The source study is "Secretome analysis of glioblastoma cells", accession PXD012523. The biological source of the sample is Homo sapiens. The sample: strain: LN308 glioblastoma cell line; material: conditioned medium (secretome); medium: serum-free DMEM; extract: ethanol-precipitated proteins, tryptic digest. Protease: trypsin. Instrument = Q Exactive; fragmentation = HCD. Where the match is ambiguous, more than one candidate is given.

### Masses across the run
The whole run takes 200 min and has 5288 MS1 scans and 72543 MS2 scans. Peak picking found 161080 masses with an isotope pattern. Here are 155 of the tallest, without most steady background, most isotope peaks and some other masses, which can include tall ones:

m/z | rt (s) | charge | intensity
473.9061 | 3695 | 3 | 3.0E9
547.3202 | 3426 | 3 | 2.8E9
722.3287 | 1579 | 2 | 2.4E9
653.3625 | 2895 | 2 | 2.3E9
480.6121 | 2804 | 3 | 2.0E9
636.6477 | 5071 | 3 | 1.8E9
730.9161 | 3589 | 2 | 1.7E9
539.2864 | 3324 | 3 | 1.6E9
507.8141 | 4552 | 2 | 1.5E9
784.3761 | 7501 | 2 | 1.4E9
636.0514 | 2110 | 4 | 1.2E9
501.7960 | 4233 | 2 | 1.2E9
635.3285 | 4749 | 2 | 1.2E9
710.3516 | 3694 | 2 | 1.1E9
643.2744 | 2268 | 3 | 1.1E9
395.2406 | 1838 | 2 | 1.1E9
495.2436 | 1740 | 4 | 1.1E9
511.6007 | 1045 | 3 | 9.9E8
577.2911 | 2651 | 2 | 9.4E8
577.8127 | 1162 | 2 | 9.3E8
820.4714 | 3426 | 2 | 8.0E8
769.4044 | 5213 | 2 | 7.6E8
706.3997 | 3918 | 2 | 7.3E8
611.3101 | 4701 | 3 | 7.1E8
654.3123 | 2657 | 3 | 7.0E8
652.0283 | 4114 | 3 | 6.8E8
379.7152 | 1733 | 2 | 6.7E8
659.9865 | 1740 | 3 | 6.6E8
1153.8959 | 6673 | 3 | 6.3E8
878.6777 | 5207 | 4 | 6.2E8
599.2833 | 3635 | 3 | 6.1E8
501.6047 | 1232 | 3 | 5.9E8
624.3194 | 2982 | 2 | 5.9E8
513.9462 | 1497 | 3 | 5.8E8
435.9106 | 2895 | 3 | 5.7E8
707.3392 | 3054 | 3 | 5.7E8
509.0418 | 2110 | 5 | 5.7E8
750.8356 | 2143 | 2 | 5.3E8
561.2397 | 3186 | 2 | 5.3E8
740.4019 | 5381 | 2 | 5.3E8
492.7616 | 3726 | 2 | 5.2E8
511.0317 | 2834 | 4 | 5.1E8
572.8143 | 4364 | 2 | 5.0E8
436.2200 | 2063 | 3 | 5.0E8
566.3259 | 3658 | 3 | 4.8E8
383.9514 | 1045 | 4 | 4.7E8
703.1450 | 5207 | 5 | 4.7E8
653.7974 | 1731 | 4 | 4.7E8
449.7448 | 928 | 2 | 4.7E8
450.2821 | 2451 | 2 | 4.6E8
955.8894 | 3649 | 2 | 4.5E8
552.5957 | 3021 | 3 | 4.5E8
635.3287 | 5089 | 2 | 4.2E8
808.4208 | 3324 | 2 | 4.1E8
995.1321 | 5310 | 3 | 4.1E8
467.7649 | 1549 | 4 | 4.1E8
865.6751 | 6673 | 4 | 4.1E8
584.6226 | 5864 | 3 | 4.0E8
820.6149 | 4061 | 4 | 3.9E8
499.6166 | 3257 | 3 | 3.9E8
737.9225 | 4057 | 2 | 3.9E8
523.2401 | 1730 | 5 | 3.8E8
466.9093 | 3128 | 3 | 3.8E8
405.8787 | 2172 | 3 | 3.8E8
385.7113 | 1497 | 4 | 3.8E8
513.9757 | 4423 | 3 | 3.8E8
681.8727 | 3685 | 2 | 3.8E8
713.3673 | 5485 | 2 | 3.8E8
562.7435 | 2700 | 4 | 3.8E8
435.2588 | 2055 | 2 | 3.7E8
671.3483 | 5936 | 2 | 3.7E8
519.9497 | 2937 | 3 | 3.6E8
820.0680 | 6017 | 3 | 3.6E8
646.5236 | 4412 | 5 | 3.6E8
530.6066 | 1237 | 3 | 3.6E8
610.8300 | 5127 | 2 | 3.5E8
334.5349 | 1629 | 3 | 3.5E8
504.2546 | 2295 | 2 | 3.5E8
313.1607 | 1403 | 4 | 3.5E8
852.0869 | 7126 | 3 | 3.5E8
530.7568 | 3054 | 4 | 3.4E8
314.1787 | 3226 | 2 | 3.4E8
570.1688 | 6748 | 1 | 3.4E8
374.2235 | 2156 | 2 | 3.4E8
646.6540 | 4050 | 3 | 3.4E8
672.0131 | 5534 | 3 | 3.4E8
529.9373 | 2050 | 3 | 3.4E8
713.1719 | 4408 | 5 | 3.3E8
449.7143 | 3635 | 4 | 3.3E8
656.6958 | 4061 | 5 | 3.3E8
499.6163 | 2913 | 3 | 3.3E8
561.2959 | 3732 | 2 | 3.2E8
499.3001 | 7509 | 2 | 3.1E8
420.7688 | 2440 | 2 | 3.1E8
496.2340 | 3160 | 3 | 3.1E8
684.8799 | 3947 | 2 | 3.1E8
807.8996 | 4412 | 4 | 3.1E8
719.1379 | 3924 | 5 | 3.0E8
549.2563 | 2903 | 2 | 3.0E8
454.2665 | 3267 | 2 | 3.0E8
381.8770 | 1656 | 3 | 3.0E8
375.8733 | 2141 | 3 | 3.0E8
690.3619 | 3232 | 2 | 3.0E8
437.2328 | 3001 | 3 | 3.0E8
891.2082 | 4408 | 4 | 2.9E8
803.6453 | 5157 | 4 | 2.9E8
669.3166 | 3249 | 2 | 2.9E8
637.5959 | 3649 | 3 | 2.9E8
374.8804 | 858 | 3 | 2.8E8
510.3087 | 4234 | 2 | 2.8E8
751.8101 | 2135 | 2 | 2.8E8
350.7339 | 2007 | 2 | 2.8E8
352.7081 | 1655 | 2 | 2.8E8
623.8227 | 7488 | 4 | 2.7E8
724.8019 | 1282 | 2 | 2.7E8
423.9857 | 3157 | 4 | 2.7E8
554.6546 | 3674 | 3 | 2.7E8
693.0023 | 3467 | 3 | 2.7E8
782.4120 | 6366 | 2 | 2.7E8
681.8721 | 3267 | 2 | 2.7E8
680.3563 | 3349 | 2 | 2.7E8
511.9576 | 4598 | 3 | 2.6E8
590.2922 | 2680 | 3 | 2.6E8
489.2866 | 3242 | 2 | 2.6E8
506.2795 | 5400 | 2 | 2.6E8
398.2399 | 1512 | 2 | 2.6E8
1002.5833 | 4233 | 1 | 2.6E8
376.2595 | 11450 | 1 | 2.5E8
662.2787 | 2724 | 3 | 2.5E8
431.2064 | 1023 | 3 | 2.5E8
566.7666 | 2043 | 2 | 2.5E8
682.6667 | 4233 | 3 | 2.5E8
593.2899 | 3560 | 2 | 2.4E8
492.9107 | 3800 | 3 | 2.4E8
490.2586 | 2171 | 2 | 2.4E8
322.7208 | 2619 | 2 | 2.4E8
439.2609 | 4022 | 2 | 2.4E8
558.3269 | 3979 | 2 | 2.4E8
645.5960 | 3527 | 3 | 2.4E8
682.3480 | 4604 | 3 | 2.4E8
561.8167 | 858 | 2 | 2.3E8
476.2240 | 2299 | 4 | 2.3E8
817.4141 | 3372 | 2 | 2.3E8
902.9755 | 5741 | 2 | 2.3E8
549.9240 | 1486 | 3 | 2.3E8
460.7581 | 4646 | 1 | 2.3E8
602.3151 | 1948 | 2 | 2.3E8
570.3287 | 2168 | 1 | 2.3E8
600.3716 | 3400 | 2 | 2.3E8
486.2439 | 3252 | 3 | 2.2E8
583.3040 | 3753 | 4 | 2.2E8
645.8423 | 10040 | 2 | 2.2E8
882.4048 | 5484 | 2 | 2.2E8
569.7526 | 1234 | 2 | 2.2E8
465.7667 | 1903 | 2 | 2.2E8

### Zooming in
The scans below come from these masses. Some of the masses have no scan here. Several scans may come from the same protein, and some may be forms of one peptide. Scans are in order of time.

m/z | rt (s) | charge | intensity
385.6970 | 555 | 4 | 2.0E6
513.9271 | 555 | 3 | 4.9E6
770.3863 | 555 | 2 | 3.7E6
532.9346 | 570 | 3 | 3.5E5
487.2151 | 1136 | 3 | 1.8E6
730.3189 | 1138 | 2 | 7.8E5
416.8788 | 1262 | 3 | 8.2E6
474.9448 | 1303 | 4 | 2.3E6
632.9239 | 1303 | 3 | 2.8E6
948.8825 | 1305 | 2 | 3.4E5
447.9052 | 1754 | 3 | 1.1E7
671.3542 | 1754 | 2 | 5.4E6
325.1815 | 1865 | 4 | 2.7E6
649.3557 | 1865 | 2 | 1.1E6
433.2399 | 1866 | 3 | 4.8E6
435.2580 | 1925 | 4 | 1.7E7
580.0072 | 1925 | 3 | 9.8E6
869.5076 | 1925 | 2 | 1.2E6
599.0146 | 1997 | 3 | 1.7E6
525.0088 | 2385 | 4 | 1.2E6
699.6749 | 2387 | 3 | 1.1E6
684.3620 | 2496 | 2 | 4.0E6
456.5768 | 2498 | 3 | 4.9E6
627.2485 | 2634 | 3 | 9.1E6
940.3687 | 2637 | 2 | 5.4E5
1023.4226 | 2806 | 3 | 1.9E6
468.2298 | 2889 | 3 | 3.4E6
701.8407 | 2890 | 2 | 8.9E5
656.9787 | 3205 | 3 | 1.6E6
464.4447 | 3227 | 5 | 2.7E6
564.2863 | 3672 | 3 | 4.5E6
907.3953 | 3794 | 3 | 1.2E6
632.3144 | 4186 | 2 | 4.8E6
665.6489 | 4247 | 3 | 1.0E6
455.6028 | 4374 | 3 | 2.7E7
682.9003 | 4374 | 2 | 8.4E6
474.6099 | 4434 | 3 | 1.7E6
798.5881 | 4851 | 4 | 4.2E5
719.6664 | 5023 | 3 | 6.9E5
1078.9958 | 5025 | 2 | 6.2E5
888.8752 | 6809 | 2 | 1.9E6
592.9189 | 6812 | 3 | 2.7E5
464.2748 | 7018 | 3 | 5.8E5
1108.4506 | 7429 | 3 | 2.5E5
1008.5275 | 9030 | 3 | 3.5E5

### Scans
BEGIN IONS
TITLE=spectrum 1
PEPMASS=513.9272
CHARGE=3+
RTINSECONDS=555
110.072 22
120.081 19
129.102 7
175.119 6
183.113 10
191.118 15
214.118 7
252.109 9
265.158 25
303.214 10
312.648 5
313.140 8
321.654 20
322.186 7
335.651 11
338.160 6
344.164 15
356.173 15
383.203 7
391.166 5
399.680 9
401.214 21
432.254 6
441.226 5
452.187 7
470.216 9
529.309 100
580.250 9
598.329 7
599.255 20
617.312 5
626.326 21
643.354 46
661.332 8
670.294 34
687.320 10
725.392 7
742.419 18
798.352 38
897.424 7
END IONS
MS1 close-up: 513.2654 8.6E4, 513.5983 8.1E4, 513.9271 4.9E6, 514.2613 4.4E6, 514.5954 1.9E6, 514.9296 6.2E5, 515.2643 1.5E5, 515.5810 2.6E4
Assignments:
303.21	y2
432.25	y3
529.31	y4
265.16	y4^2
643.35	y5
742.42	y6
661.33	y11^2
441.23	y11^3
356.17	b3
470.22	b4
599.26	b5
670.29	b6
335.65	b6^2
798.35	b7
399.68	b7^2
897.42	b8
129.10	y1-H2O
626.33	y5-NH3
725.39	y6-NH3
338.16	b3-H2O
391.17	b7-NH3^2
191.12	a2
214.12	internal VN
252.11	internal HN
383.20	internal PER
452.19	internal HNEA
110.07	imm H
120.08	imm F
Proposed sequence: AFHNEAQVNPERK, probability 0.99
From: T-complex protein 1 subunit alpha (TCP1, P17987)

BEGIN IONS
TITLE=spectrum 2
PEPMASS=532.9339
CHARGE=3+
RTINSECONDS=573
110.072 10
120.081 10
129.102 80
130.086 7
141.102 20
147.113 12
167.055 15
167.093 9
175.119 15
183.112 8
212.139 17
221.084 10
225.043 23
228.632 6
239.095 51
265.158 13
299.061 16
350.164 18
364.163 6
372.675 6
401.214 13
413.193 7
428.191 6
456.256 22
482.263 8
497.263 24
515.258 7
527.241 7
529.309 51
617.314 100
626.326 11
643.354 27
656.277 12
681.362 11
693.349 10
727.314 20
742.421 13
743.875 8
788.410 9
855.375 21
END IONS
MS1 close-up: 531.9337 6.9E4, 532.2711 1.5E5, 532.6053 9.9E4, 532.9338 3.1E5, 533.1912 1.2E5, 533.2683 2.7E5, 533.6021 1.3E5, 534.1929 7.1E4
Assignments:
147.11	y1
529.31	y4
265.16	y4^2
643.35	y5
742.42	y6
413.19	b3
527.24	b4
656.28	b5
727.31	b6
364.16	b6^2
855.38	b7
428.19	b7^2
129.10	y1-H2O
130.09	y1-NH3
626.33	y5-NH3
110.07	imm H
120.08	imm F
Proposed sequence: [Carbamidomethyl]-AFHNEAQVNPERK, probability 0.50 / AFH[Carbamidomethyl]NEAQVNPERK, probability 0.25 / none of these, probability 0.25
From: T-complex protein 1 subunit alpha (TCP1, P17987), if the peptide is right

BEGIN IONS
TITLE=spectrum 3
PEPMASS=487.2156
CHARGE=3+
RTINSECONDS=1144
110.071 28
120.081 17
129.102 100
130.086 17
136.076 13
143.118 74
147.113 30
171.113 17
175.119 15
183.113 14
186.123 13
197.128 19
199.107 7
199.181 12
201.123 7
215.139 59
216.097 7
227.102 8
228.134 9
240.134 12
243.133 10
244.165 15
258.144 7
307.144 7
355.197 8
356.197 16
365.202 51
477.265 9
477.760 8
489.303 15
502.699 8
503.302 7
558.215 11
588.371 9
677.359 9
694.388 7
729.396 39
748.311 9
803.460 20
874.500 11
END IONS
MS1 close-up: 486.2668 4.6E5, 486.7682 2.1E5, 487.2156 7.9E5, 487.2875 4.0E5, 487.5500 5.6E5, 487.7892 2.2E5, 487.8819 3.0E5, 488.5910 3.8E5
Assignments:
147.11	y1
307.14	y2
502.70	y8^2
228.13	b2
129.10	y1-H2O
130.09	y1-NH3
558.22	y9-H2O^2
110.07	imm H
Proposed sequence: LNVEGEHC[Carbamidomethyl]DVC[Carbamidomethyl]K, probability 0.90
From: Laminin subunit beta-1 (LAMB1, P07942)

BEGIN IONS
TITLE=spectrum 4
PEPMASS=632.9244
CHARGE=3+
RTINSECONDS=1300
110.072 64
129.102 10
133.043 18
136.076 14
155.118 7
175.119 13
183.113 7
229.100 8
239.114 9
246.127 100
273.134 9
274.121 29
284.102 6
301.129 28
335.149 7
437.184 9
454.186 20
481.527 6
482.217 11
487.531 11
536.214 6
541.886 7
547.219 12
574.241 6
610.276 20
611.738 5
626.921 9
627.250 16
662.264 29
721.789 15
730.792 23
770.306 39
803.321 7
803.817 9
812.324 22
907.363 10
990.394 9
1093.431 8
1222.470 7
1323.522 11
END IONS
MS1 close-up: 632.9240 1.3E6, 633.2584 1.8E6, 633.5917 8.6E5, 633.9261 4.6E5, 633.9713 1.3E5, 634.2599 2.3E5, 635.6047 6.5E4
Assignments:
175.12	y1
335.15	y2
482.22	y3
610.28	y4
770.31	y5
907.36	y6
454.19	y6^2
1093.43	y8
547.22	y8^2
1222.47	y9
611.74	y9^2
1323.52	y10
662.26	y10^2
730.79	y11^2
487.53	y11^3
812.32	y12^2
541.89	y12^3
274.12	b2
437.18	b3
574.24	b4
990.39	b8
721.79	y11-H2O^2
803.32	y12-H2O^2
803.82	y12-NH3^2
133.04	a1
246.13	a2
626.92	parent-H2O^3
627.25	parent-NH3^3
239.11	internal HT
273.13	internal YH-CO
301.13	internal YH
110.07	imm H
136.08	imm Y
Proposed sequence: C[Carbamidomethyl]LYHTEGEHC[Carbamidomethyl]QFC[Carbamidomethyl]R, probability 0.99
From: Laminin subunit beta-1 (LAMB1, P07942)

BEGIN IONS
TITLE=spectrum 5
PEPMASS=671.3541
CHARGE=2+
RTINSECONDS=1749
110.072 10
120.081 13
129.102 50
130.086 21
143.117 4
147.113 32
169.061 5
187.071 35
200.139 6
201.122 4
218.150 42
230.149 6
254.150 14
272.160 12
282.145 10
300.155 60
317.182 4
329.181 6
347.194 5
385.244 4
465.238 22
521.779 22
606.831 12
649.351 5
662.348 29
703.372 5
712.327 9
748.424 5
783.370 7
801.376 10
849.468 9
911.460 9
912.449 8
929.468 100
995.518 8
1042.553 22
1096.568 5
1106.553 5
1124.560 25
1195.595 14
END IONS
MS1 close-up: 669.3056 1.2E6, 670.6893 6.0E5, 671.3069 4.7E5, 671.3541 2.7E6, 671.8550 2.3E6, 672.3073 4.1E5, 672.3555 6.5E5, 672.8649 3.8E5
Assignments:
147.11	y1
218.15	y2
347.19	y3
703.37	y6
929.47	y8
465.24	y8^2
1042.55	y9
521.78	y9^2
606.83	y11^2
187.07	b2
300.16	b3
995.52	b9
1124.56	b10
1195.60	b11
129.10	y1-H2O
130.09	y1-NH3
200.14	y2-H2O
201.12	y2-NH3
329.18	y3-H2O
911.46	y8-H2O
912.45	y8-NH3
169.06	b2-H2O
282.15	b3-H2O
1106.55	b10-H2O
272.16	a3
1096.57	a10
662.35	parent-H2O^2
712.33	internal PERAEE
Proposed sequence: EGILPERAEEAK, probability 0.99
From: Alpha-endosulfine (ENSA, O43768)

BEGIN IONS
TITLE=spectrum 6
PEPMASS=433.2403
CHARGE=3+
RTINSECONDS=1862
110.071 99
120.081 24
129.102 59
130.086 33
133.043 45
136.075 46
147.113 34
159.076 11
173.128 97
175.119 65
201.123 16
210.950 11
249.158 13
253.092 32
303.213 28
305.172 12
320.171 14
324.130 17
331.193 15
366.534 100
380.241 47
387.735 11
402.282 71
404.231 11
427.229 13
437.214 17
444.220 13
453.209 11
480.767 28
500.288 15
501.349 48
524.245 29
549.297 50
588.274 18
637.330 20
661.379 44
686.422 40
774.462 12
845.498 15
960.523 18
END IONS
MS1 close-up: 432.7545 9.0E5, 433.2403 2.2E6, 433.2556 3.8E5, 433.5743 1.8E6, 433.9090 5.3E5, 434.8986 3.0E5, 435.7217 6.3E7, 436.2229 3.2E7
Assignments:
175.12	y1
303.21	y2
402.28	y3
501.35	y4
661.38	y5
331.19	y5^2
774.46	y6
387.74	y6^2
845.50	y7
960.52	y8
480.77	y8^2
549.30	y9^2
366.53	y9^3
404.23	y10^3
201.12	b2
453.21	b4
524.25	b5
637.33	b6
320.17	b3-H2O
173.13	a2
253.09	internal HD
324.13	internal HDA
437.21	internal LHDA
110.07	imm H
133.04	imm C(cam)
Proposed sequence: SLHDALC[Carbamidomethyl]VVKR, probability 0.99
From: T-complex protein 1 subunit alpha (TCP1, P17987)

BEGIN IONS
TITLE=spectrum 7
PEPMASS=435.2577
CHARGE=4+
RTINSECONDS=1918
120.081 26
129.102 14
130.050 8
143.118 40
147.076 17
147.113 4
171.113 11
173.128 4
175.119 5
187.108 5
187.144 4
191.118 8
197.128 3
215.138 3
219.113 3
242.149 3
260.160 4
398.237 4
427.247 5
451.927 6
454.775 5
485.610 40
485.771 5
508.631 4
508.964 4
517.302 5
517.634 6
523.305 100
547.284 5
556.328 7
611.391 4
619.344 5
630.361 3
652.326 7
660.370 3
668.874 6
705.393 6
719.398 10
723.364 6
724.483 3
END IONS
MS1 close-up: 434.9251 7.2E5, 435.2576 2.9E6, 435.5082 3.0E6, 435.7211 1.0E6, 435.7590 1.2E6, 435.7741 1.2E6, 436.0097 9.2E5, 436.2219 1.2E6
Assignments:
175.12	y1
547.28	y5
660.37	y6
485.77	y9^2
451.93	y12^3
485.61	y13^3
523.31	y14^3
556.33	y15^3
171.11	b2
619.34	y11-NH3^2
668.87	y12-NH3^2
719.40	y13-NH3^2
143.12	a2
187.14	internal IT-CO
197.13	internal IT-H2O
215.14	internal IT
Proposed sequence: AVITVQRPGRIPTSSR, probability 0.99
From: Laminin subunit beta-1 (LAMB1, P07942)

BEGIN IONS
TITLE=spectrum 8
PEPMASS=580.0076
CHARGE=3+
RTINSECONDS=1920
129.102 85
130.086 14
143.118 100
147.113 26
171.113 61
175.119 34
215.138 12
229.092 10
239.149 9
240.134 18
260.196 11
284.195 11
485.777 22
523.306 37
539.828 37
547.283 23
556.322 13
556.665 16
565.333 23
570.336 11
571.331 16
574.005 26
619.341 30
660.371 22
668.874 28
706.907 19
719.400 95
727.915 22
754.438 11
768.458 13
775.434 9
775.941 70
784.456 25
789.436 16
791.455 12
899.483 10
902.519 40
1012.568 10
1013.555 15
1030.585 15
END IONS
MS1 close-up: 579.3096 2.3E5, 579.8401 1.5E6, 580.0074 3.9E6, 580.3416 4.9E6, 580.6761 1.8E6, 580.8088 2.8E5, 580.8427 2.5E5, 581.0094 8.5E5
Same neutral mass as scan 7, at another charge and at about the same time. Recurring here: that scan's b2, y1, y5, y6, y9^2 and y14^3.
Assignments:
175.12	y1
547.28	y5
660.37	y6
485.78	y9^2
727.92	y13^2
784.46	y14^2
523.31	y14^3
171.11	b2
284.20	b3
539.83	b10^2
619.34	y11-NH3^2
668.87	y12-NH3^2
719.40	y13-NH3^2
775.94	y14-NH3^2
143.12	a2
574.01	parent-H2O^3
215.14	internal IT
Proposed sequence: AVITVQRPGRIPTSSR, probability 0.90
From: Laminin subunit beta-1 (LAMB1, P07942)

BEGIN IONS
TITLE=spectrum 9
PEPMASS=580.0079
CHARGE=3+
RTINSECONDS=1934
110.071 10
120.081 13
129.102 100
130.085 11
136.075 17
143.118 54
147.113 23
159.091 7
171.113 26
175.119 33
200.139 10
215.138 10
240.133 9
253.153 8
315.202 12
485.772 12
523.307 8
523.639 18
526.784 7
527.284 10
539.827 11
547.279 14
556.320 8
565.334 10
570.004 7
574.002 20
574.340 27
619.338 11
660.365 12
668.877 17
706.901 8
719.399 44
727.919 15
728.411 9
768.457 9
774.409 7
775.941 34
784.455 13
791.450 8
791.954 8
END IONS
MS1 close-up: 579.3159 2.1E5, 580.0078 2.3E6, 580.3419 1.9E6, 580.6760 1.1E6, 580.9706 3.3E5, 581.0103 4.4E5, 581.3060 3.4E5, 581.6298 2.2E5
The same neutral mass as scan 7, in a different charge state and at about the same time. The peaks in common include that scan's b2, y1, y5, y6, y9^2 and y14^3.
Assignments:
175.12	y1
547.28	y5
660.37	y6
485.77	y9^2
727.92	y13^2
784.46	y14^2
523.31	y14^3
171.11	b2
539.83	b10^2
619.34	y11-NH3^2
668.88	y12-NH3^2
719.40	y13-NH3^2
775.94	y14-NH3^2
143.12	a2
574.00	parent-H2O^3
215.14	internal IT
574.34	parent-H2O^3 isotope
Proposed sequence: AVITVQRPGRIPTSSR, probability 0.90
From: Laminin subunit beta-1 (LAMB1, P07942)

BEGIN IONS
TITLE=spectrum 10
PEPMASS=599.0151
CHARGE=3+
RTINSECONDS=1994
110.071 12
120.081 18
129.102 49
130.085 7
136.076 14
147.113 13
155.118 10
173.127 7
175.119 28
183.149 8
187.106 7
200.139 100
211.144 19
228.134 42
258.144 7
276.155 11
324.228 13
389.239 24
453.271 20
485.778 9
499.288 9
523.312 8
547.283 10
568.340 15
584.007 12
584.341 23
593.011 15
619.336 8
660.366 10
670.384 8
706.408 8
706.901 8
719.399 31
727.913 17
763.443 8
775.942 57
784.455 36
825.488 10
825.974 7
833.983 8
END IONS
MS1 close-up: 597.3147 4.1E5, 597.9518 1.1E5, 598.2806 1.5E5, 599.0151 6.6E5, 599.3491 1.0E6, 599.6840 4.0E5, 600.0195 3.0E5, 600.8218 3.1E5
Assignments:
175.12	y1
547.28	y5
660.37	y6
485.78	y9^2
727.91	y13^2
784.46	y14^2
833.98	y15^2
228.13	b2
825.49	b7
568.34	b10^2
619.34	y11-NH3^2
719.40	y13-NH3^2
775.94	y14-NH3^2
200.14	a2
593.01	parent-H2O^3
183.15	internal IP-CO
211.14	internal IP
Proposed sequence: [Carbamidomethyl]-AVITVQRPGRIPTSSR, probability 0.35 / none of these, probability 0.65
From: Laminin subunit beta-1 (LAMB1, P07942), if the peptide is right

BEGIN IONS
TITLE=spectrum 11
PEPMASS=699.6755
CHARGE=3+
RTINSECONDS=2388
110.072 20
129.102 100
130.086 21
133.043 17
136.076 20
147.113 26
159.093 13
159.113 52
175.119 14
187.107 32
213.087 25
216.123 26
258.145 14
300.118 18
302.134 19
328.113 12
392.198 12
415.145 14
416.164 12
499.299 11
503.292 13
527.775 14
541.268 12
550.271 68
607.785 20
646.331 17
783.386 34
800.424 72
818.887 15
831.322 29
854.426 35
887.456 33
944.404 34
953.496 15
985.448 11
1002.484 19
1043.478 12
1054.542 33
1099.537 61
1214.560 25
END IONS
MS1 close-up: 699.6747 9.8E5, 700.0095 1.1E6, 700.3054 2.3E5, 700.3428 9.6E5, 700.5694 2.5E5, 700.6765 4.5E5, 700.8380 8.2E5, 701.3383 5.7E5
Assignments:
147.11	y1
646.33	y5
783.39	y6
392.20	y6^2
854.43	y7
953.50	y8
1054.54	y9
527.78	y9^2
831.32	b9
416.16	b9^2
944.40	b10
1043.48	b11
818.89	b17^2
129.10	y1-H2O
130.09	y1-NH3
258.15	y2-NH3
110.07	imm H
133.04	imm C(cam)
159.09	imm W
Proposed sequence: KC[Carbamidomethyl]GGPGC[Carbamidomethyl]GGLVTVAHNAWQK, probability 0.90
From: Laminin subunit beta-1 (LAMB1, P07942)

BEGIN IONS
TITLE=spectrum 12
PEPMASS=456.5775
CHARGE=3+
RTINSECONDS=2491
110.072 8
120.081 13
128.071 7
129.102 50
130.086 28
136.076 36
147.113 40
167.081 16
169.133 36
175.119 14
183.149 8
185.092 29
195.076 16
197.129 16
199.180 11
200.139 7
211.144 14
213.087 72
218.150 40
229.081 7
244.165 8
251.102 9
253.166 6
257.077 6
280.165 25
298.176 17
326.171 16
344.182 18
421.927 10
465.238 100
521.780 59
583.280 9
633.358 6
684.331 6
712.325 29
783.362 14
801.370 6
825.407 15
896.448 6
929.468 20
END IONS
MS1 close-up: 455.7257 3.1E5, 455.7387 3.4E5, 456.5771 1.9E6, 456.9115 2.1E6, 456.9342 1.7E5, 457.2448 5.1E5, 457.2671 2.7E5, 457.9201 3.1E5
Assignments:
147.11	y1
218.15	y2
929.47	y8
465.24	y8^2
521.78	y9^2
213.09	b2
326.17	b3
129.10	y1-H2O
130.09	y1-NH3
200.14	y2-H2O
195.08	b2-H2O
128.07	a1
185.09	a2
298.18	a3
183.15	internal LP-CO
211.14	internal LP
583.28	internal PERAE
712.33	internal PERAEE
Proposed sequence: [Delta:H(2)C(2)]-EGILPERAEEAK, probability 0.40 / none of these, probability 0.60
From: Alpha-endosulfine (ENSA, O43768), if the peptide is right

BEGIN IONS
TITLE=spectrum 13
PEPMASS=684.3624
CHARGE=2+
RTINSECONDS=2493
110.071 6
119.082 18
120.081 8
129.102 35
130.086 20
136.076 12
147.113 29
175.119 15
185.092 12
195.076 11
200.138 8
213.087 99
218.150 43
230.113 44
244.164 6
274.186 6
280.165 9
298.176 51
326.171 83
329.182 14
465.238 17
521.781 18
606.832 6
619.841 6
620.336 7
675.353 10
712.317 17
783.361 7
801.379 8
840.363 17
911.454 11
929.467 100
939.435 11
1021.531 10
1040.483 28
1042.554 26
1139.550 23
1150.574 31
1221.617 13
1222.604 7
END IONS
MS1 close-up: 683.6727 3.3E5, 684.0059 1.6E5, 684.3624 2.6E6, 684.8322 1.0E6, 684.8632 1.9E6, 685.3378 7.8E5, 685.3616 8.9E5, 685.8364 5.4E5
Against scan 5, the neutral mass is about 26.02 Da heavier. The peaks in common include that scan's y1, y2, y8, y8^2, y9, y9^2 and y11^2. Moved by the same mass: that scan's b2 to 213.09, b3 to 326.17, b9 to 1021.53, b10 to 1150.57, b11 to 1221.62.
Assignments:
147.11	y1
218.15	y2
929.47	y8
465.24	y8^2
1042.55	y9
521.78	y9^2
606.83	y11^2
213.09	b2
326.17	b3
1021.53	b9
1150.57	b10
1221.62	b11
129.10	y1-H2O
130.09	y1-NH3
200.14	y2-H2O
329.18	y3-H2O
911.45	y8-H2O
195.08	b2-H2O
185.09	a2
298.18	a3
675.35	parent-H2O^2
Proposed sequence: [Delta:H(2)C(2)]-EGILPERAEEAK, probability 0.85 / none of these, probability 0.15
From: Alpha-endosulfine (ENSA, O43768)

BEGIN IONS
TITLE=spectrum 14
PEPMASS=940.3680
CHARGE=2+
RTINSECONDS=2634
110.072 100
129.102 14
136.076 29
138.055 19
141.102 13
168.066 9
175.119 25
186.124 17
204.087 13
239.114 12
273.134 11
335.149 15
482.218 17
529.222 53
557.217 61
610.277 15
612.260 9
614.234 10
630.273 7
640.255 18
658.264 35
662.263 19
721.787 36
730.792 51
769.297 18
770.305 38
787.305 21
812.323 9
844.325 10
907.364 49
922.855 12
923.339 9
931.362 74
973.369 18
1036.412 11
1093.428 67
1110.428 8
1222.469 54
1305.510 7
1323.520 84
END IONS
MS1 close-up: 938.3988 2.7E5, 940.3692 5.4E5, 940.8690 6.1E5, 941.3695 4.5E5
Relative to scan 4, this peptide measures about 17.03 Da lighter. Recurring here: scan 4's y5, y6, y8, y9, y10, y10^2, y11^2 and y12^2. Moved by the same mass: that scan's b4 to 557.22, b8 to 973.37.
Assignments:
175.12	y1
335.15	y2
482.22	y3
610.28	y4
770.31	y5
907.36	y6
1036.41	y7
1093.43	y8
1222.47	y9
1323.52	y10
662.26	y10^2
730.79	y11^2
812.32	y12^2
557.22	b4
658.26	b5
787.31	b6
844.33	b7
973.37	b8
1110.43	b9
1305.51	y10-H2O
721.79	y11-H2O^2
640.26	b5-H2O
769.30	b6-H2O
529.22	a4
630.27	a5
931.36	parent-H2O^2
239.11	internal HT
110.07	imm H
136.08	imm Y
Proposed sequence: C[Pyro-carbamidomethyl]LYHTEGEHC[Carbamidomethyl]QFC[Carbamidomethyl]R, probability 0.75 / none of these, probability 0.25
From: Laminin subunit beta-1 (LAMB1, P07942), if the peptide is right

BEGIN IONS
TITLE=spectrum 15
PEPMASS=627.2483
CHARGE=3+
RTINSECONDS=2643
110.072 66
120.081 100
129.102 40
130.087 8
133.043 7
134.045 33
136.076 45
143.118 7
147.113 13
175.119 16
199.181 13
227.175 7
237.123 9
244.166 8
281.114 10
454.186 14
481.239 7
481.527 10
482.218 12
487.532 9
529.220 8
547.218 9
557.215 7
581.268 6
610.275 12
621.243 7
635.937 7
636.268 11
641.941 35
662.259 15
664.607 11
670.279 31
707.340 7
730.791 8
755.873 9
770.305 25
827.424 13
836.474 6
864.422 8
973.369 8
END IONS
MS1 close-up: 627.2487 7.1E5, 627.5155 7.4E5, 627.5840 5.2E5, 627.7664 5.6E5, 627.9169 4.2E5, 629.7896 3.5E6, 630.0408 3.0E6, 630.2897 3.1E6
Compared with scan 4, the neutral mass is about 17.03 Da lighter. Shared peaks include that scan's y3, y4, y5, y6^2, y8^2, y10^2, y11^2 and y11^3. Moved by the same mass: that scan's b4 to 557.22, b8 to 973.37.
Assignments:
175.12	y1
482.22	y3
610.28	y4
770.31	y5
454.19	y6^2
547.22	y8^2
662.26	y10^2
730.79	y11^2
487.53	y11^3
557.22	b4
973.37	b8
529.22	a4
621.24	parent-H2O^3
110.07	imm H
120.08	imm F
133.04	imm C(cam)
136.08	imm Y
Proposed sequence: C[Pyro-carbamidomethyl]LYHTEGEHC[Carbamidomethyl]QFC[Carbamidomethyl]R, probability 0.70 / none of these, probability 0.30
From: Laminin subunit beta-1 (LAMB1, P07942), if the peptide is right

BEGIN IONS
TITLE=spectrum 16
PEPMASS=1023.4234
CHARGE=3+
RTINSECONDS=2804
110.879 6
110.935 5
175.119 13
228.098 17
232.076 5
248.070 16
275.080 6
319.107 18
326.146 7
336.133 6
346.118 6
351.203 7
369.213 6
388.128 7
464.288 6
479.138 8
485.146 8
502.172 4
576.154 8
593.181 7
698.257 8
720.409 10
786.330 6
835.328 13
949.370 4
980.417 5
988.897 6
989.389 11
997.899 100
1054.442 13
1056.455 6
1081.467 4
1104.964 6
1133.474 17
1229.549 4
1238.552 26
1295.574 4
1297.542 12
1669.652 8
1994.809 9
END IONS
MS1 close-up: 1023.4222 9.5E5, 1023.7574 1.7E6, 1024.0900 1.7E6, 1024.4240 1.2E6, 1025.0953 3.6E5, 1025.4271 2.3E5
Assignments:
175.12	y1
980.42	y7
1081.47	y8
1297.54	y10
1669.65	y13
835.33	y13^2
949.37	y16^2
997.90	y17^2
1054.44	y18^2
1104.96	y19^2
1133.47	y20^2
1238.55	y22^2
1295.57	y23^2
248.07	b2
319.11	b3
479.14	b4
593.18	b5
988.90	y17-H2O^2
989.39	y17-NH3^2
1229.55	y22-H2O^2
576.15	b5-NH3
1056.46	b10-H2O
232.08	internal C[Carbamidomethyl]A
275.08	internal C[Carbamidomethyl]N
326.15	internal PGGN
346.12	internal AC[Carbamidomethyl]N
369.21	internal PLGT
Proposed sequence: SC[Carbamidomethyl]AC[Carbamidomethyl]NPLGTIPGGNPC[Carbamidomethyl]DSETGHC[Carbamidomethyl]YC[Carbamidomethyl]KR, probability 0.99
From: Laminin subunit beta-1 (LAMB1, P07942)

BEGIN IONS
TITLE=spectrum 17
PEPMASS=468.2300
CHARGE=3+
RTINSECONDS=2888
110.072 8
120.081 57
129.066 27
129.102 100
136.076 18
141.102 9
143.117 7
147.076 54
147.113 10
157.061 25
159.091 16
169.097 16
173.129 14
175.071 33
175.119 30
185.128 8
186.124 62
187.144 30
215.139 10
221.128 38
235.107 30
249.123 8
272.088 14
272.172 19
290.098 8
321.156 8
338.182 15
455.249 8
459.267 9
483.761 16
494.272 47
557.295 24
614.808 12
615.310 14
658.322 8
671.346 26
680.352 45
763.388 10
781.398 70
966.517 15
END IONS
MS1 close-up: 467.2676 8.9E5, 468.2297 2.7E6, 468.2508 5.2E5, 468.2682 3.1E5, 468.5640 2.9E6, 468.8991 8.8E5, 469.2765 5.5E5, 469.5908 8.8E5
Assignments:
175.12	y1
338.18	y2
494.27	y4
680.35	y5
781.40	y6
455.25	y7^2
966.52	y8
483.76	y8^2
557.30	y9^2
614.81	y10^2
658.32	y11^2
175.07	b2
290.10	b3
321.16	y2-NH3
763.39	y6-H2O
157.06	b2-H2O
272.09	b3-H2O
147.08	a2
186.12	internal GK
120.08	imm F
136.08	imm Y
159.09	imm W
615.31	y10^2 isotope
Proposed sequence: SSDFGKTWGVYR, probability 0.99
From: Laminin subunit beta-1 (LAMB1, P07942)

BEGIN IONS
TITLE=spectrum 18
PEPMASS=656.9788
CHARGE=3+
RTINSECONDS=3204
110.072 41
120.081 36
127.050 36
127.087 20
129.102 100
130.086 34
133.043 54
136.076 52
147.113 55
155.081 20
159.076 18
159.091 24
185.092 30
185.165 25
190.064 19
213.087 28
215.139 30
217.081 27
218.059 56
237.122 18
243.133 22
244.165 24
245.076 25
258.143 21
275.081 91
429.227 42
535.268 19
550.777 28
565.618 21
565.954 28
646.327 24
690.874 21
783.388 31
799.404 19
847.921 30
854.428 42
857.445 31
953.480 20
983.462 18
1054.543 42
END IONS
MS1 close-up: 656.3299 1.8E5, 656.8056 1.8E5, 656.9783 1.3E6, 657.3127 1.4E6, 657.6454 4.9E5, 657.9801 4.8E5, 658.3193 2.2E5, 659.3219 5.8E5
Against scan 11, the neutral mass is about 128.09 Da lighter. Recurring here: that scan's y1, y5, y6, y7 and y9.
Assignments:
147.11	y1
646.33	y5
783.39	y6
854.43	y7
1054.54	y9
690.87	y13^2
799.40	y15^2
847.92	y16^2
565.62	y16^3
218.06	b2
275.08	b3
129.10	y1-H2O
130.09	y1-NH3
258.14	y2-NH3
133.04	a1
190.06	a2
127.09	internal GP-CO
155.08	internal GP
110.07	imm H
159.09	imm W
565.95	y16^3 isotope
Proposed sequence: C[Carbamidomethyl]GGPGC[Carbamidomethyl]GGLVTVAHNAWQK, probability 0.99
From: Laminin subunit beta-1 (LAMB1, P07942)

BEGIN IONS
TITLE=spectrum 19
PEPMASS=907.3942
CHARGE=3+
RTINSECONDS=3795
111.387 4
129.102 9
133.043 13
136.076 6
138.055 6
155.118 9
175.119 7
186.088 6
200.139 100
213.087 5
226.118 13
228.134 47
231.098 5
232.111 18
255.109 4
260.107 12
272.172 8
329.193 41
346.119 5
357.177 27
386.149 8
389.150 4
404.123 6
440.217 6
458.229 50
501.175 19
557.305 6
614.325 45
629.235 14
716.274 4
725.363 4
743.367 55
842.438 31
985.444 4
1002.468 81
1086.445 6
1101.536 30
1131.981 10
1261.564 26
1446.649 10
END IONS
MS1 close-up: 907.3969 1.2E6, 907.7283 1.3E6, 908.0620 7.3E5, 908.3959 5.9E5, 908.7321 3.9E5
Assignments:
175.12	y1
272.17	y2
329.19	y3
557.31	y5
614.33	y6
743.37	y7
842.44	y8
1002.47	y9
1101.54	y10
1261.56	y11
1446.65	y13
1131.98	y20^2
228.13	b2
357.18	b3
458.23	b4
1086.45	b9
725.36	y7-H2O
985.44	y9-NH3
440.22	b4-H2O
200.14	a2
186.09	internal GQ
213.09	internal ET-H2O
226.12	internal PQ
231.10	internal ET
232.11	internal C[Carbamidomethyl]V-CO
260.11	internal C[Carbamidomethyl]V
346.12	internal GQC[Carbamidomethyl]
386.15	internal PQC[Carbamidomethyl]
389.15	internal C[Carbamidomethyl]VE
404.12	internal QC[Carbamidomethyl]D
501.18	internal PQC[Carbamidomethyl]D
629.24	internal PQC[Carbamidomethyl]DQ
133.04	imm C(cam)
Proposed sequence: [Carbamidomethyl]-GIETPQC[Carbamidomethyl]DQSTGQC[Carbamidomethyl]VC[Carbamidomethyl]VEGVEGPR, probability 0.70 / none of these, probability 0.30
From: Laminin subunit beta-1 (LAMB1, P07942), if the peptide is right

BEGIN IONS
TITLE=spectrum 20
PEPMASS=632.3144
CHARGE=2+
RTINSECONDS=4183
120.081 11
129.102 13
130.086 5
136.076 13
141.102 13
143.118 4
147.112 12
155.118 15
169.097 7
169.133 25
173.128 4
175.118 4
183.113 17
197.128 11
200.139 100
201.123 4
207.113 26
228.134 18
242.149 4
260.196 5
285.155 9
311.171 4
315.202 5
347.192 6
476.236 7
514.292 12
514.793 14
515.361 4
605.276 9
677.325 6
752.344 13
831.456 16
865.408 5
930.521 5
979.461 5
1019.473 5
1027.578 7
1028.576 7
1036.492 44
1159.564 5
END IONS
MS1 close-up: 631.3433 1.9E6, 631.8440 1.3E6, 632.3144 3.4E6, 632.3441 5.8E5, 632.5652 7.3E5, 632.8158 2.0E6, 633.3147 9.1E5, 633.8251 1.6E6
Assignments:
147.11	y1
347.19	y3
476.24	y4
605.28	y5
752.34	y6
1036.49	y9
228.13	b2
285.16	b3
129.10	y1-H2O
130.09	y1-NH3
1019.47	y9-NH3
200.14	a2
120.08	imm F
Proposed sequence: NIGNLFEEAEK, probability 0.99
From: Laminin subunit beta-1 (LAMB1, P07942)

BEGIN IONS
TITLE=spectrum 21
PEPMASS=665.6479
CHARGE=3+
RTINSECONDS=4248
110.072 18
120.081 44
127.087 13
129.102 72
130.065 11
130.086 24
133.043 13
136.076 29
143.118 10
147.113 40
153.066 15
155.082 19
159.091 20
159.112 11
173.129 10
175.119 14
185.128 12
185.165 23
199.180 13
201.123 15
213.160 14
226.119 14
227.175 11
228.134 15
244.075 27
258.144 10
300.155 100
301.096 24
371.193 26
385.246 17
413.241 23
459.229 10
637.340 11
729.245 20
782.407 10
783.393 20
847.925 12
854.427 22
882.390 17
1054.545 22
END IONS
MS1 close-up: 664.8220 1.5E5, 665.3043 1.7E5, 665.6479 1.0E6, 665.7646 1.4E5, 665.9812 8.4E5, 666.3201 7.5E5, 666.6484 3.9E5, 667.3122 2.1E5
Assignments:
147.11	y1
783.39	y6
854.43	y7
1054.55	y9
847.93	y16^2
244.08	b2
301.10	b3
729.25	b8
129.10	y1-H2O
130.09	y1-NH3
258.14	y2-NH3
228.13	internal GGL
110.07	imm H
133.04	imm C(cam)
159.09	imm W
Proposed sequence: [Delta:H(2)C(2)]-C[Carbamidomethyl]GGPGC[Carbamidomethyl]GGLVTVAHNAWQK, probability 0.40 / none of these, probability 0.60
From: Laminin subunit beta-1 (LAMB1, P07942), if the peptide is right

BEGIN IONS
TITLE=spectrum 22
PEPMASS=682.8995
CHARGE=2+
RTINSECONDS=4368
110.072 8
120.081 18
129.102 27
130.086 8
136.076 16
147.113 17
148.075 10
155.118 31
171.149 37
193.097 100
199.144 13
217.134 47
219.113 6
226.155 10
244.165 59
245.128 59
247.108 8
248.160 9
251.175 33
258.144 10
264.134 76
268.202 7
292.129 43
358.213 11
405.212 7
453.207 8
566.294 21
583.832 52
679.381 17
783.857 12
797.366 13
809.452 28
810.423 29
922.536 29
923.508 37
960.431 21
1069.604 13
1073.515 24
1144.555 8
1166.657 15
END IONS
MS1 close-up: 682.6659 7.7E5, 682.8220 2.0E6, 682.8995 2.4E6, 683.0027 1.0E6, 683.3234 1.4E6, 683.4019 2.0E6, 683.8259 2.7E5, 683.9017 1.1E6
Assignments:
147.11	y1
244.17	y2
809.45	y7
922.54	y8
1069.60	y9
1166.66	y10
583.83	y10^2
199.14	b2
129.10	y1-H2O
130.09	y1-NH3
226.16	y2-H2O
171.15	a2
268.20	a3
358.21	internal PFI
453.21	internal SVEH
110.07	imm H
120.08	imm F
Proposed sequence: VVPFISVEHIPK, probability 0.99
From: Isoform 2 of GDNF family receptor alpha-1 (GFRA1, P56159-2)

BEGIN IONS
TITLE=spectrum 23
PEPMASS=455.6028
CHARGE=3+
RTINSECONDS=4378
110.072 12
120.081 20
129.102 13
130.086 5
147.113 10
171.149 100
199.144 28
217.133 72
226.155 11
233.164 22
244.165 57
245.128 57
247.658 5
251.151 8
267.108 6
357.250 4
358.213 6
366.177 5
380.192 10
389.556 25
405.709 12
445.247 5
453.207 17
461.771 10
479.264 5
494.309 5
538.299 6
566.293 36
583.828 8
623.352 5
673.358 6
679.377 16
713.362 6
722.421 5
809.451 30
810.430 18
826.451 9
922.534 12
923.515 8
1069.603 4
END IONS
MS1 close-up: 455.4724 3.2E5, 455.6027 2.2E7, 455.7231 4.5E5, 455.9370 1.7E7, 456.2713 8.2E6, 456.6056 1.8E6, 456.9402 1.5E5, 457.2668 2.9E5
The same neutral mass as scan 22, at another charge and at about the same time. Recurring here: scan 22's b2, y1, y2, y7, y8, y9 and y10^2.
Assignments:
147.11	y1
244.17	y2
357.25	y3
494.31	y4
247.66	y4^2
623.35	y5
722.42	y6
809.45	y7
922.53	y8
461.77	y8^2
1069.60	y9
583.83	y10^2
389.56	y10^3
199.14	b2
129.10	y1-H2O
130.09	y1-NH3
226.16	y2-H2O
171.15	a2
217.13	internal PF-CO
245.13	internal PF
251.15	internal HI
267.11	internal EH
358.21	internal PFI
366.18	internal VEH
380.19	internal EHI
445.25	internal PFIS
453.21	internal SVEH
479.26	internal VEHI
673.36	internal PFISVE
110.07	imm H
120.08	imm F
Proposed sequence: VVPFISVEHIPK, probability 0.99
From: Isoform 2 of GDNF family receptor alpha-1 (GFRA1, P56159-2)

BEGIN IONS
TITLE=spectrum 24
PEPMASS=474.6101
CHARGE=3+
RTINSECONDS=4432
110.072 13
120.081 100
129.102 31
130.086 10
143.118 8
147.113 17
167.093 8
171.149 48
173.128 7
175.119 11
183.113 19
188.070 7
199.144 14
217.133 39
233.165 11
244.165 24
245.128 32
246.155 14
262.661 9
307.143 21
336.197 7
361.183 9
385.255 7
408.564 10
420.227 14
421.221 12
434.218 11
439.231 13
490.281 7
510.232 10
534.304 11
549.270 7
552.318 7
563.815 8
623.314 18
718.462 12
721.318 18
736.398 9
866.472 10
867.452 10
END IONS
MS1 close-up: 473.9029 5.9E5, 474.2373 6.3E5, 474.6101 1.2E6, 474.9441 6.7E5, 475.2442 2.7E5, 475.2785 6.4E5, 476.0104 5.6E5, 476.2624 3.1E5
Compared with scan 23, this peptide measures about 57.02 Da heavier. Recurring here: that scan's b2, y1 and y2. Shifted by that mass, divided by the ion's charge: scan 23's y7 to 866.47, y8^2 to 490.28, y10^3 to 408.56.
Assignments:
147.11	y1
244.17	y2
866.47	y7
490.28	y8^2
563.82	y9^2
408.56	y10^3
199.14	b2
129.10	y1-H2O
130.09	y1-NH3
534.30	y4-NH3
171.15	a2
217.13	internal PF-CO
245.13	internal PF
510.23	internal SVEH[Carbamidomethyl]
110.07	imm H
120.08	imm F
Proposed sequence: VVPFISVEH[Carbamidomethyl]IPK, probability 0.70 / none of these, probability 0.30
From: Isoform 2 of GDNF family receptor alpha-1 (GFRA1, P56159-2), if the peptide is right

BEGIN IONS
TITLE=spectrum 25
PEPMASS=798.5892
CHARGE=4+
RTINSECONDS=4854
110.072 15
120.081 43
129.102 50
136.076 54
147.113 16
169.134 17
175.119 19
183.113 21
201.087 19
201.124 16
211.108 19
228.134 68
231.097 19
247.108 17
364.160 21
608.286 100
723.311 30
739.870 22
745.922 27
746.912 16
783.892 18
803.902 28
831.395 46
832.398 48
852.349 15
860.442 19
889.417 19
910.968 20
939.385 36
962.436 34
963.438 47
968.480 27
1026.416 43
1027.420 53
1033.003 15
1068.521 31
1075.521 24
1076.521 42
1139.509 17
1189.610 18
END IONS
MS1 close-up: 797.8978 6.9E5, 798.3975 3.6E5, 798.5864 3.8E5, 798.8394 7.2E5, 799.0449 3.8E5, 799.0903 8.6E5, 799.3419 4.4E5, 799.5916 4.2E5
Assignments:
147.11	y1
364.16	y3
608.29	y5
723.31	y6
852.35	y7
1026.42	y9
1139.51	y10
228.13	b2
939.39	b8
129.10	y1-H2O
211.11	b2-NH3
110.07	imm H
120.08	imm F
136.08	imm Y
1027.42	y9 isotope
Proposed sequence: LNVEGEHC[Carbamidomethyl]DVC[Carbamidomethyl]KEGFYDLSSEDPFGC[Carbamidomethyl]K, probability 0.90
From: Laminin subunit beta-1 (LAMB1, P07942)

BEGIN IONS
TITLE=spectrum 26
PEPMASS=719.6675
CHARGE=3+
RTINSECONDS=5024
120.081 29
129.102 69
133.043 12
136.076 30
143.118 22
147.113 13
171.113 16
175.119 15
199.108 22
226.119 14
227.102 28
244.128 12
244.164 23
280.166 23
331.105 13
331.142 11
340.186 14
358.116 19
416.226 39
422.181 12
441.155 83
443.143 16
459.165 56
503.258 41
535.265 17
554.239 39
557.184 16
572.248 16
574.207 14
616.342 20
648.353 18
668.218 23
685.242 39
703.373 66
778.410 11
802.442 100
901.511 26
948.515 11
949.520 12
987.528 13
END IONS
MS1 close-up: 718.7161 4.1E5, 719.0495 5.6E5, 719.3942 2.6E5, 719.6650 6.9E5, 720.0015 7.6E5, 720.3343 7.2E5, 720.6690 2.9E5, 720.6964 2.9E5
Assignments:
175.12	y1
416.23	y4
503.26	y5
616.34	y6
703.37	y7
802.44	y8
901.51	y9
358.12	b3
459.17	b4
572.25	b5
441.16	b4-H2O
554.24	b5-H2O
443.14	internal PDDD
557.18	internal PDDDN
685.24	internal PDDDNQ
133.04	imm C(cam)
Proposed sequence: [Delta:H(2)C(2)]-C[Carbamidomethyl]GNTIPDDDNQVVSLSPGSR, probability 0.90
From: Laminin subunit beta-1 (LAMB1, P07942)

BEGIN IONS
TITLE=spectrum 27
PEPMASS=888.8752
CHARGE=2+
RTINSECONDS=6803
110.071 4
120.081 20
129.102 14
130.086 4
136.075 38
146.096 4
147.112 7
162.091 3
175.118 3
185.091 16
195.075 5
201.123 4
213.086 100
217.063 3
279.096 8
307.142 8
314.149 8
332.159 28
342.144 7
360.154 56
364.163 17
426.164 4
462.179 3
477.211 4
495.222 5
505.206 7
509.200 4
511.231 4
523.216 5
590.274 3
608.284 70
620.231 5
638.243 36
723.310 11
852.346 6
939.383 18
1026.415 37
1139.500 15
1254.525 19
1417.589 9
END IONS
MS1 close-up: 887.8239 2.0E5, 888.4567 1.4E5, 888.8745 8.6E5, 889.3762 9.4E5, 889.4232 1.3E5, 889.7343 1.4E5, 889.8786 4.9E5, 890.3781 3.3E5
Compared with scan 25, the neutral mass is about 1414.59 Da lighter. Shared peaks include scan 25's y1, y3, y5, y6, y7, y9 and y10.
Assignments:
147.11	y1
307.14	y2
364.16	y3
511.23	y4
608.28	y5
723.31	y6
852.35	y7
939.38	y8
1026.42	y9
1139.50	y10
1254.53	y11
1417.59	y12
213.09	b2
360.15	b3
523.22	b4
638.24	b5
129.10	y1-H2O
130.09	y1-NH3
195.08	b2-H2O
342.14	b3-H2O
505.21	b4-H2O
620.23	b5-H2O
185.09	a2
332.16	a3
495.22	a4
201.12	internal LS
279.10	internal YD
426.16	internal FYD
462.18	internal PFGC[Carbamidomethyl]
120.08	imm F
136.08	imm Y
Proposed sequence: [Delta:H(2)C(2)]-EGFYDLSSEDPFGC[Carbamidomethyl]K, probability 0.85 / none of these, probability 0.15
From: Laminin subunit beta-1 (LAMB1, P07942)

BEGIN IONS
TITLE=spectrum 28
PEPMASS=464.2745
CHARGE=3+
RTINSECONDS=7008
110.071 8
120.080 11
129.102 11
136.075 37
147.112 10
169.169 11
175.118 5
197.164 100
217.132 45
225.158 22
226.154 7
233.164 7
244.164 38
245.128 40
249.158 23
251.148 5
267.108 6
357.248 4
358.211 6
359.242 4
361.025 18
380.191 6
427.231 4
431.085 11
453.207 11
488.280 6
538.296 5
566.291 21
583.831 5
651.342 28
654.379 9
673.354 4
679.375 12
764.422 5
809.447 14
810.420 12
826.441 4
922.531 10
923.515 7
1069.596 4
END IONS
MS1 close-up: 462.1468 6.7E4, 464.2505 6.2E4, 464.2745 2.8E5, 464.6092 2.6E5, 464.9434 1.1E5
Against scan 23, this peptide measures about 26.02 Da heavier. Shared peaks include scan 23's y1, y2, y3, y7, y8, y9 and y10^2. Moved by the same mass: that scan's b2 to 225.16.
Assignments:
147.11	y1
244.16	y2
357.25	y3
809.45	y7
922.53	y8
1069.60	y9
583.83	y10^2
225.16	b2
129.10	y1-H2O
226.15	y2-H2O
197.16	a2
358.21	internal PFI
380.19	internal EHI
453.21	internal SVEH
673.35	internal PFISVE
110.07	imm H
120.08	imm F
Proposed sequence: [Delta:H(2)C(2)]-VVPFISVEHIPK, probability 0.80 / none of these, probability 0.20
From: Isoform 2 of GDNF family receptor alpha-1 (GFRA1, P56159-2), if the peptide is right

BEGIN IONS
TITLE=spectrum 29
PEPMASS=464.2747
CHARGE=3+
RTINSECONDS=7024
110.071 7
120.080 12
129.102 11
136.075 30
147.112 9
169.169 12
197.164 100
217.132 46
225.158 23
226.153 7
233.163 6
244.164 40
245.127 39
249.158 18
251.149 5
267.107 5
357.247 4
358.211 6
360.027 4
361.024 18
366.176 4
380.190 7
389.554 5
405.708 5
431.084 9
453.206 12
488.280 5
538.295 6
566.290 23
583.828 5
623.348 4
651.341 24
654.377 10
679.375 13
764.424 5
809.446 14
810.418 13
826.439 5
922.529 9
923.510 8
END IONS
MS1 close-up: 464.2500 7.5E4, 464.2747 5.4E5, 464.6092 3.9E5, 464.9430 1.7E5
Against scan 23, the neutral mass is about 26.02 Da heavier. Shared peaks include scan 23's y1, y2, y3, y5, y7, y8, y10^2 and y10^3. Shifted by that mass: scan 23's b2 to 225.16.
Assignments:
147.11	y1
244.16	y2
357.25	y3
623.35	y5
809.45	y7
922.53	y8
583.83	y10^2
389.55	y10^3
225.16	b2
129.10	y1-H2O
226.15	y2-H2O
197.16	a2
358.21	internal PFI
366.18	internal VEH
380.19	internal EHI
453.21	internal SVEH
110.07	imm H
120.08	imm F
Proposed sequence: [Delta:H(2)C(2)]-VVPFISVEHIPK, probability 0.80 / none of these, probability 0.20
From: Isoform 2 of GDNF family receptor alpha-1 (GFRA1, P56159-2), if the peptide is right

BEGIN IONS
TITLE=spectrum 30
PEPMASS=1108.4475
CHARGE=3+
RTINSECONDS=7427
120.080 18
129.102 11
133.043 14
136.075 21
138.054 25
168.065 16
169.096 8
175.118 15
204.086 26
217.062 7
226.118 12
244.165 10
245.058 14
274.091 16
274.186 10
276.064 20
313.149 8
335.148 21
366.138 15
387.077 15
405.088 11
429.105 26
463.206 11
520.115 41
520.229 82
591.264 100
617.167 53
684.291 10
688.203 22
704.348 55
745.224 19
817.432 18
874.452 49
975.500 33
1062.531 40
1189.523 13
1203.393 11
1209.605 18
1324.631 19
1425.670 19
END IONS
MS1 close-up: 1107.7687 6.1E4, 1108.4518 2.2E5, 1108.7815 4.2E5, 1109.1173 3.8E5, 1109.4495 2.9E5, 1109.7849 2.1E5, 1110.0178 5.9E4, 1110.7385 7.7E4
Assignments:
175.12	y1
335.15	y2
463.21	y3
520.23	y4
591.26	y5
704.35	y6
817.43	y7
874.45	y8
975.50	y9
1062.53	y10
1209.61	y11
1324.63	y12
1425.67	y13
245.06	b2
405.09	b3
520.12	b4
617.17	b5
688.20	b6
745.22	b7
1203.39	b11
387.08	b3-H2O
217.06	a2
169.10	internal PA
226.12	internal PAG
276.06	internal C[Carbamidomethyl]D
313.15	internal PAGS
120.08	imm F
133.04	imm C(cam)
136.08	imm Y
Proposed sequence: C[Pyro-carbamidomethyl]TC[Carbamidomethyl]DPAGSQNEGIC[Carbamidomethyl]DSYTDFSTGLIAGQC[Carbamidomethyl]R, probability 0.75 / none of these, probability 0.25
From: Laminin subunit beta-1 (LAMB1, P07942), if the peptide is right

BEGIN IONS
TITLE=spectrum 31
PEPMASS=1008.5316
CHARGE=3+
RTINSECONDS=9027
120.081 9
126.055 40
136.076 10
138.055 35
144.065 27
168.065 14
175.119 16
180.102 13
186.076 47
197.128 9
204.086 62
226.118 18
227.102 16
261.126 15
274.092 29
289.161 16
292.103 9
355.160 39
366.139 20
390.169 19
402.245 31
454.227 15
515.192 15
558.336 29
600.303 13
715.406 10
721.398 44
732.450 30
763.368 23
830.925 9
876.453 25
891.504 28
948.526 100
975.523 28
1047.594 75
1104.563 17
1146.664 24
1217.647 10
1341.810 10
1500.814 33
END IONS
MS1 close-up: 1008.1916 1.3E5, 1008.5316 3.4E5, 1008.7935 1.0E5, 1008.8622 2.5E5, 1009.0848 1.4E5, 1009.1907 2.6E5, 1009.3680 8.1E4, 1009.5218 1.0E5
Assignments: nothing assigned
Proposed sequence: not identified

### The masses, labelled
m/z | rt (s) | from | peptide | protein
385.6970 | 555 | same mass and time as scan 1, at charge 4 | AFHNEAQVNPERK | TCP1
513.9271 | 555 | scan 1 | AFHNEAQVNPERK | TCP1
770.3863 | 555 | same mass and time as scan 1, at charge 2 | AFHNEAQVNPERK | TCP1
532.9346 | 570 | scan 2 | [Carbamidomethyl]-AFHNEAQVNPERK (only a guess) | TCP1, if the peptide is right
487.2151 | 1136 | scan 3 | LNVEGEHC[Carbamidomethyl]DVC[Carbamidomethyl]K | LAMB1
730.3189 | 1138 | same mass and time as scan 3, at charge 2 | LNVEGEHC[Carbamidomethyl]DVC[Carbamidomethyl]K | LAMB1
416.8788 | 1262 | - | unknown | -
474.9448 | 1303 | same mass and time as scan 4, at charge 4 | C[Carbamidomethyl]LYHTEGEHC[Carbamidomethyl]QFC[Carbamidomethyl]R | LAMB1
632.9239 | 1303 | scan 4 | C[Carbamidomethyl]LYHTEGEHC[Carbamidomethyl]QFC[Carbamidomethyl]R | LAMB1
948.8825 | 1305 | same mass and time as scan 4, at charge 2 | C[Carbamidomethyl]LYHTEGEHC[Carbamidomethyl]QFC[Carbamidomethyl]R | LAMB1
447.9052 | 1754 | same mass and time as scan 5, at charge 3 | EGILPERAEEAK | ENSA
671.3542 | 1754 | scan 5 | EGILPERAEEAK | ENSA
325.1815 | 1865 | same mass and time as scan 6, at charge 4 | SLHDALC[Carbamidomethyl]VVKR | TCP1
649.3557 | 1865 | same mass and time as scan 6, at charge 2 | SLHDALC[Carbamidomethyl]VVKR | TCP1
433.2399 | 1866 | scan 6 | SLHDALC[Carbamidomethyl]VVKR | TCP1
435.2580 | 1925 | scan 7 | AVITVQRPGRIPTSSR | LAMB1
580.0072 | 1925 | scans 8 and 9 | AVITVQRPGRIPTSSR | LAMB1
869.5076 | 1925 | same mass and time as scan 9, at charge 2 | AVITVQRPGRIPTSSR | LAMB1
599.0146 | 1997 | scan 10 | [Carbamidomethyl]-AVITVQRPGRIPTSSR (only a guess) | LAMB1, if the peptide is right
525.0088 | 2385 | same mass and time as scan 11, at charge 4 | KC[Carbamidomethyl]GGPGC[Carbamidomethyl]GGLVTVAHNAWQK | LAMB1
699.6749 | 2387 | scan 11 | KC[Carbamidomethyl]GGPGC[Carbamidomethyl]GGLVTVAHNAWQK | LAMB1
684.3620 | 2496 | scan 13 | [Delta:H(2)C(2)]-EGILPERAEEAK | ENSA
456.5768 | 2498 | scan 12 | [Delta:H(2)C(2)]-EGILPERAEEAK (only a guess) | ENSA, if the peptide is right
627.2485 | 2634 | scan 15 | C[Pyro-carbamidomethyl]LYHTEGEHC[Carbamidomethyl]QFC[Carbamidomethyl]R (uncertain) | LAMB1, if the peptide is right
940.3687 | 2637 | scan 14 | C[Pyro-carbamidomethyl]LYHTEGEHC[Carbamidomethyl]QFC[Carbamidomethyl]R (uncertain) | LAMB1, if the peptide is right
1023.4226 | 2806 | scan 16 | SC[Carbamidomethyl]AC[Carbamidomethyl]NPLGTIPGGNPC[Carbamidomethyl]DSETGHC[Carbamidomethyl]YC[Carbamidomethyl]KR | LAMB1
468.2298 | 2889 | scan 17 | SSDFGKTWGVYR | LAMB1
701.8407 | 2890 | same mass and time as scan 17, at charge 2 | SSDFGKTWGVYR | LAMB1
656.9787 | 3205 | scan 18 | C[Carbamidomethyl]GGPGC[Carbamidomethyl]GGLVTVAHNAWQK | LAMB1
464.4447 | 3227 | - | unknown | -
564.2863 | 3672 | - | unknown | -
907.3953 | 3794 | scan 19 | [Carbamidomethyl]-GIETPQC[Carbamidomethyl]DQSTGQC[Carbamidomethyl]VC[Carbamidomethyl]VEGVEGPR (uncertain) | LAMB1, if the peptide is right
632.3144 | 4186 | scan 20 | NIGNLFEEAEK | LAMB1
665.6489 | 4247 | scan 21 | [Delta:H(2)C(2)]-C[Carbamidomethyl]GGPGC[Carbamidomethyl]GGLVTVAHNAWQK (only a guess) | LAMB1, if the peptide is right
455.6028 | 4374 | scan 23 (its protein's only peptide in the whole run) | VVPFISVEHIPK | GFRA1 (rests on one peptide)
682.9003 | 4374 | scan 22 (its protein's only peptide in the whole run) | VVPFISVEHIPK | GFRA1 (rests on one peptide)
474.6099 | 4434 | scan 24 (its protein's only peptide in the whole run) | VVPFISVEH[Carbamidomethyl]IPK (uncertain) | GFRA1, if the peptide is right (rests on one peptide)
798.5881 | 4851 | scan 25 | LNVEGEHC[Carbamidomethyl]DVC[Carbamidomethyl]KEGFYDLSSEDPFGC[Carbamidomethyl]K | LAMB1
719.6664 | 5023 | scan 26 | [Delta:H(2)C(2)]-C[Carbamidomethyl]GNTIPDDDNQVVSLSPGSR | LAMB1
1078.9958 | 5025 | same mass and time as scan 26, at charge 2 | [Delta:H(2)C(2)]-C[Carbamidomethyl]GNTIPDDDNQVVSLSPGSR | LAMB1
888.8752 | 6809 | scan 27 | [Delta:H(2)C(2)]-EGFYDLSSEDPFGC[Carbamidomethyl]K | LAMB1
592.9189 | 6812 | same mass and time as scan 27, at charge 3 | [Delta:H(2)C(2)]-EGFYDLSSEDPFGC[Carbamidomethyl]K | LAMB1
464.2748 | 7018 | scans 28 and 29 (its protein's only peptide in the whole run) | [Delta:H(2)C(2)]-VVPFISVEHIPK (uncertain) | GFRA1, if the peptide is right (rests on one peptide)
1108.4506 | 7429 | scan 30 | C[Pyro-carbamidomethyl]TC[Carbamidomethyl]DPAGSQNEGIC[Carbamidomethyl]DSYTDFSTGLIAGQC[Carbamidomethyl]R (uncertain) | LAMB1, if the peptide is right
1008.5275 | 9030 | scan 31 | unknown | -

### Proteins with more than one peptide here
- Scans 1 and 6: 2 peptides of T-complex protein 1 subunit alpha (TCP1, P17987). These scans cover residues 391-401 and 469-481 of its 556 residues. Scan 2 may belong here too.
- Scans 3, 4, 7, 8, 9, 11, 16, 17, 18, 20, 25, 26 and 27: 11 peptides of Laminin subunit beta-1 (LAMB1, P07942). These scans cover residues 153-164, 430-483, 627-662, 1000-1013, 1245-1255 and 1424-1443 of its 1786 residues. Scans 10, 14, 15, 19, 21 and 30 may belong here too.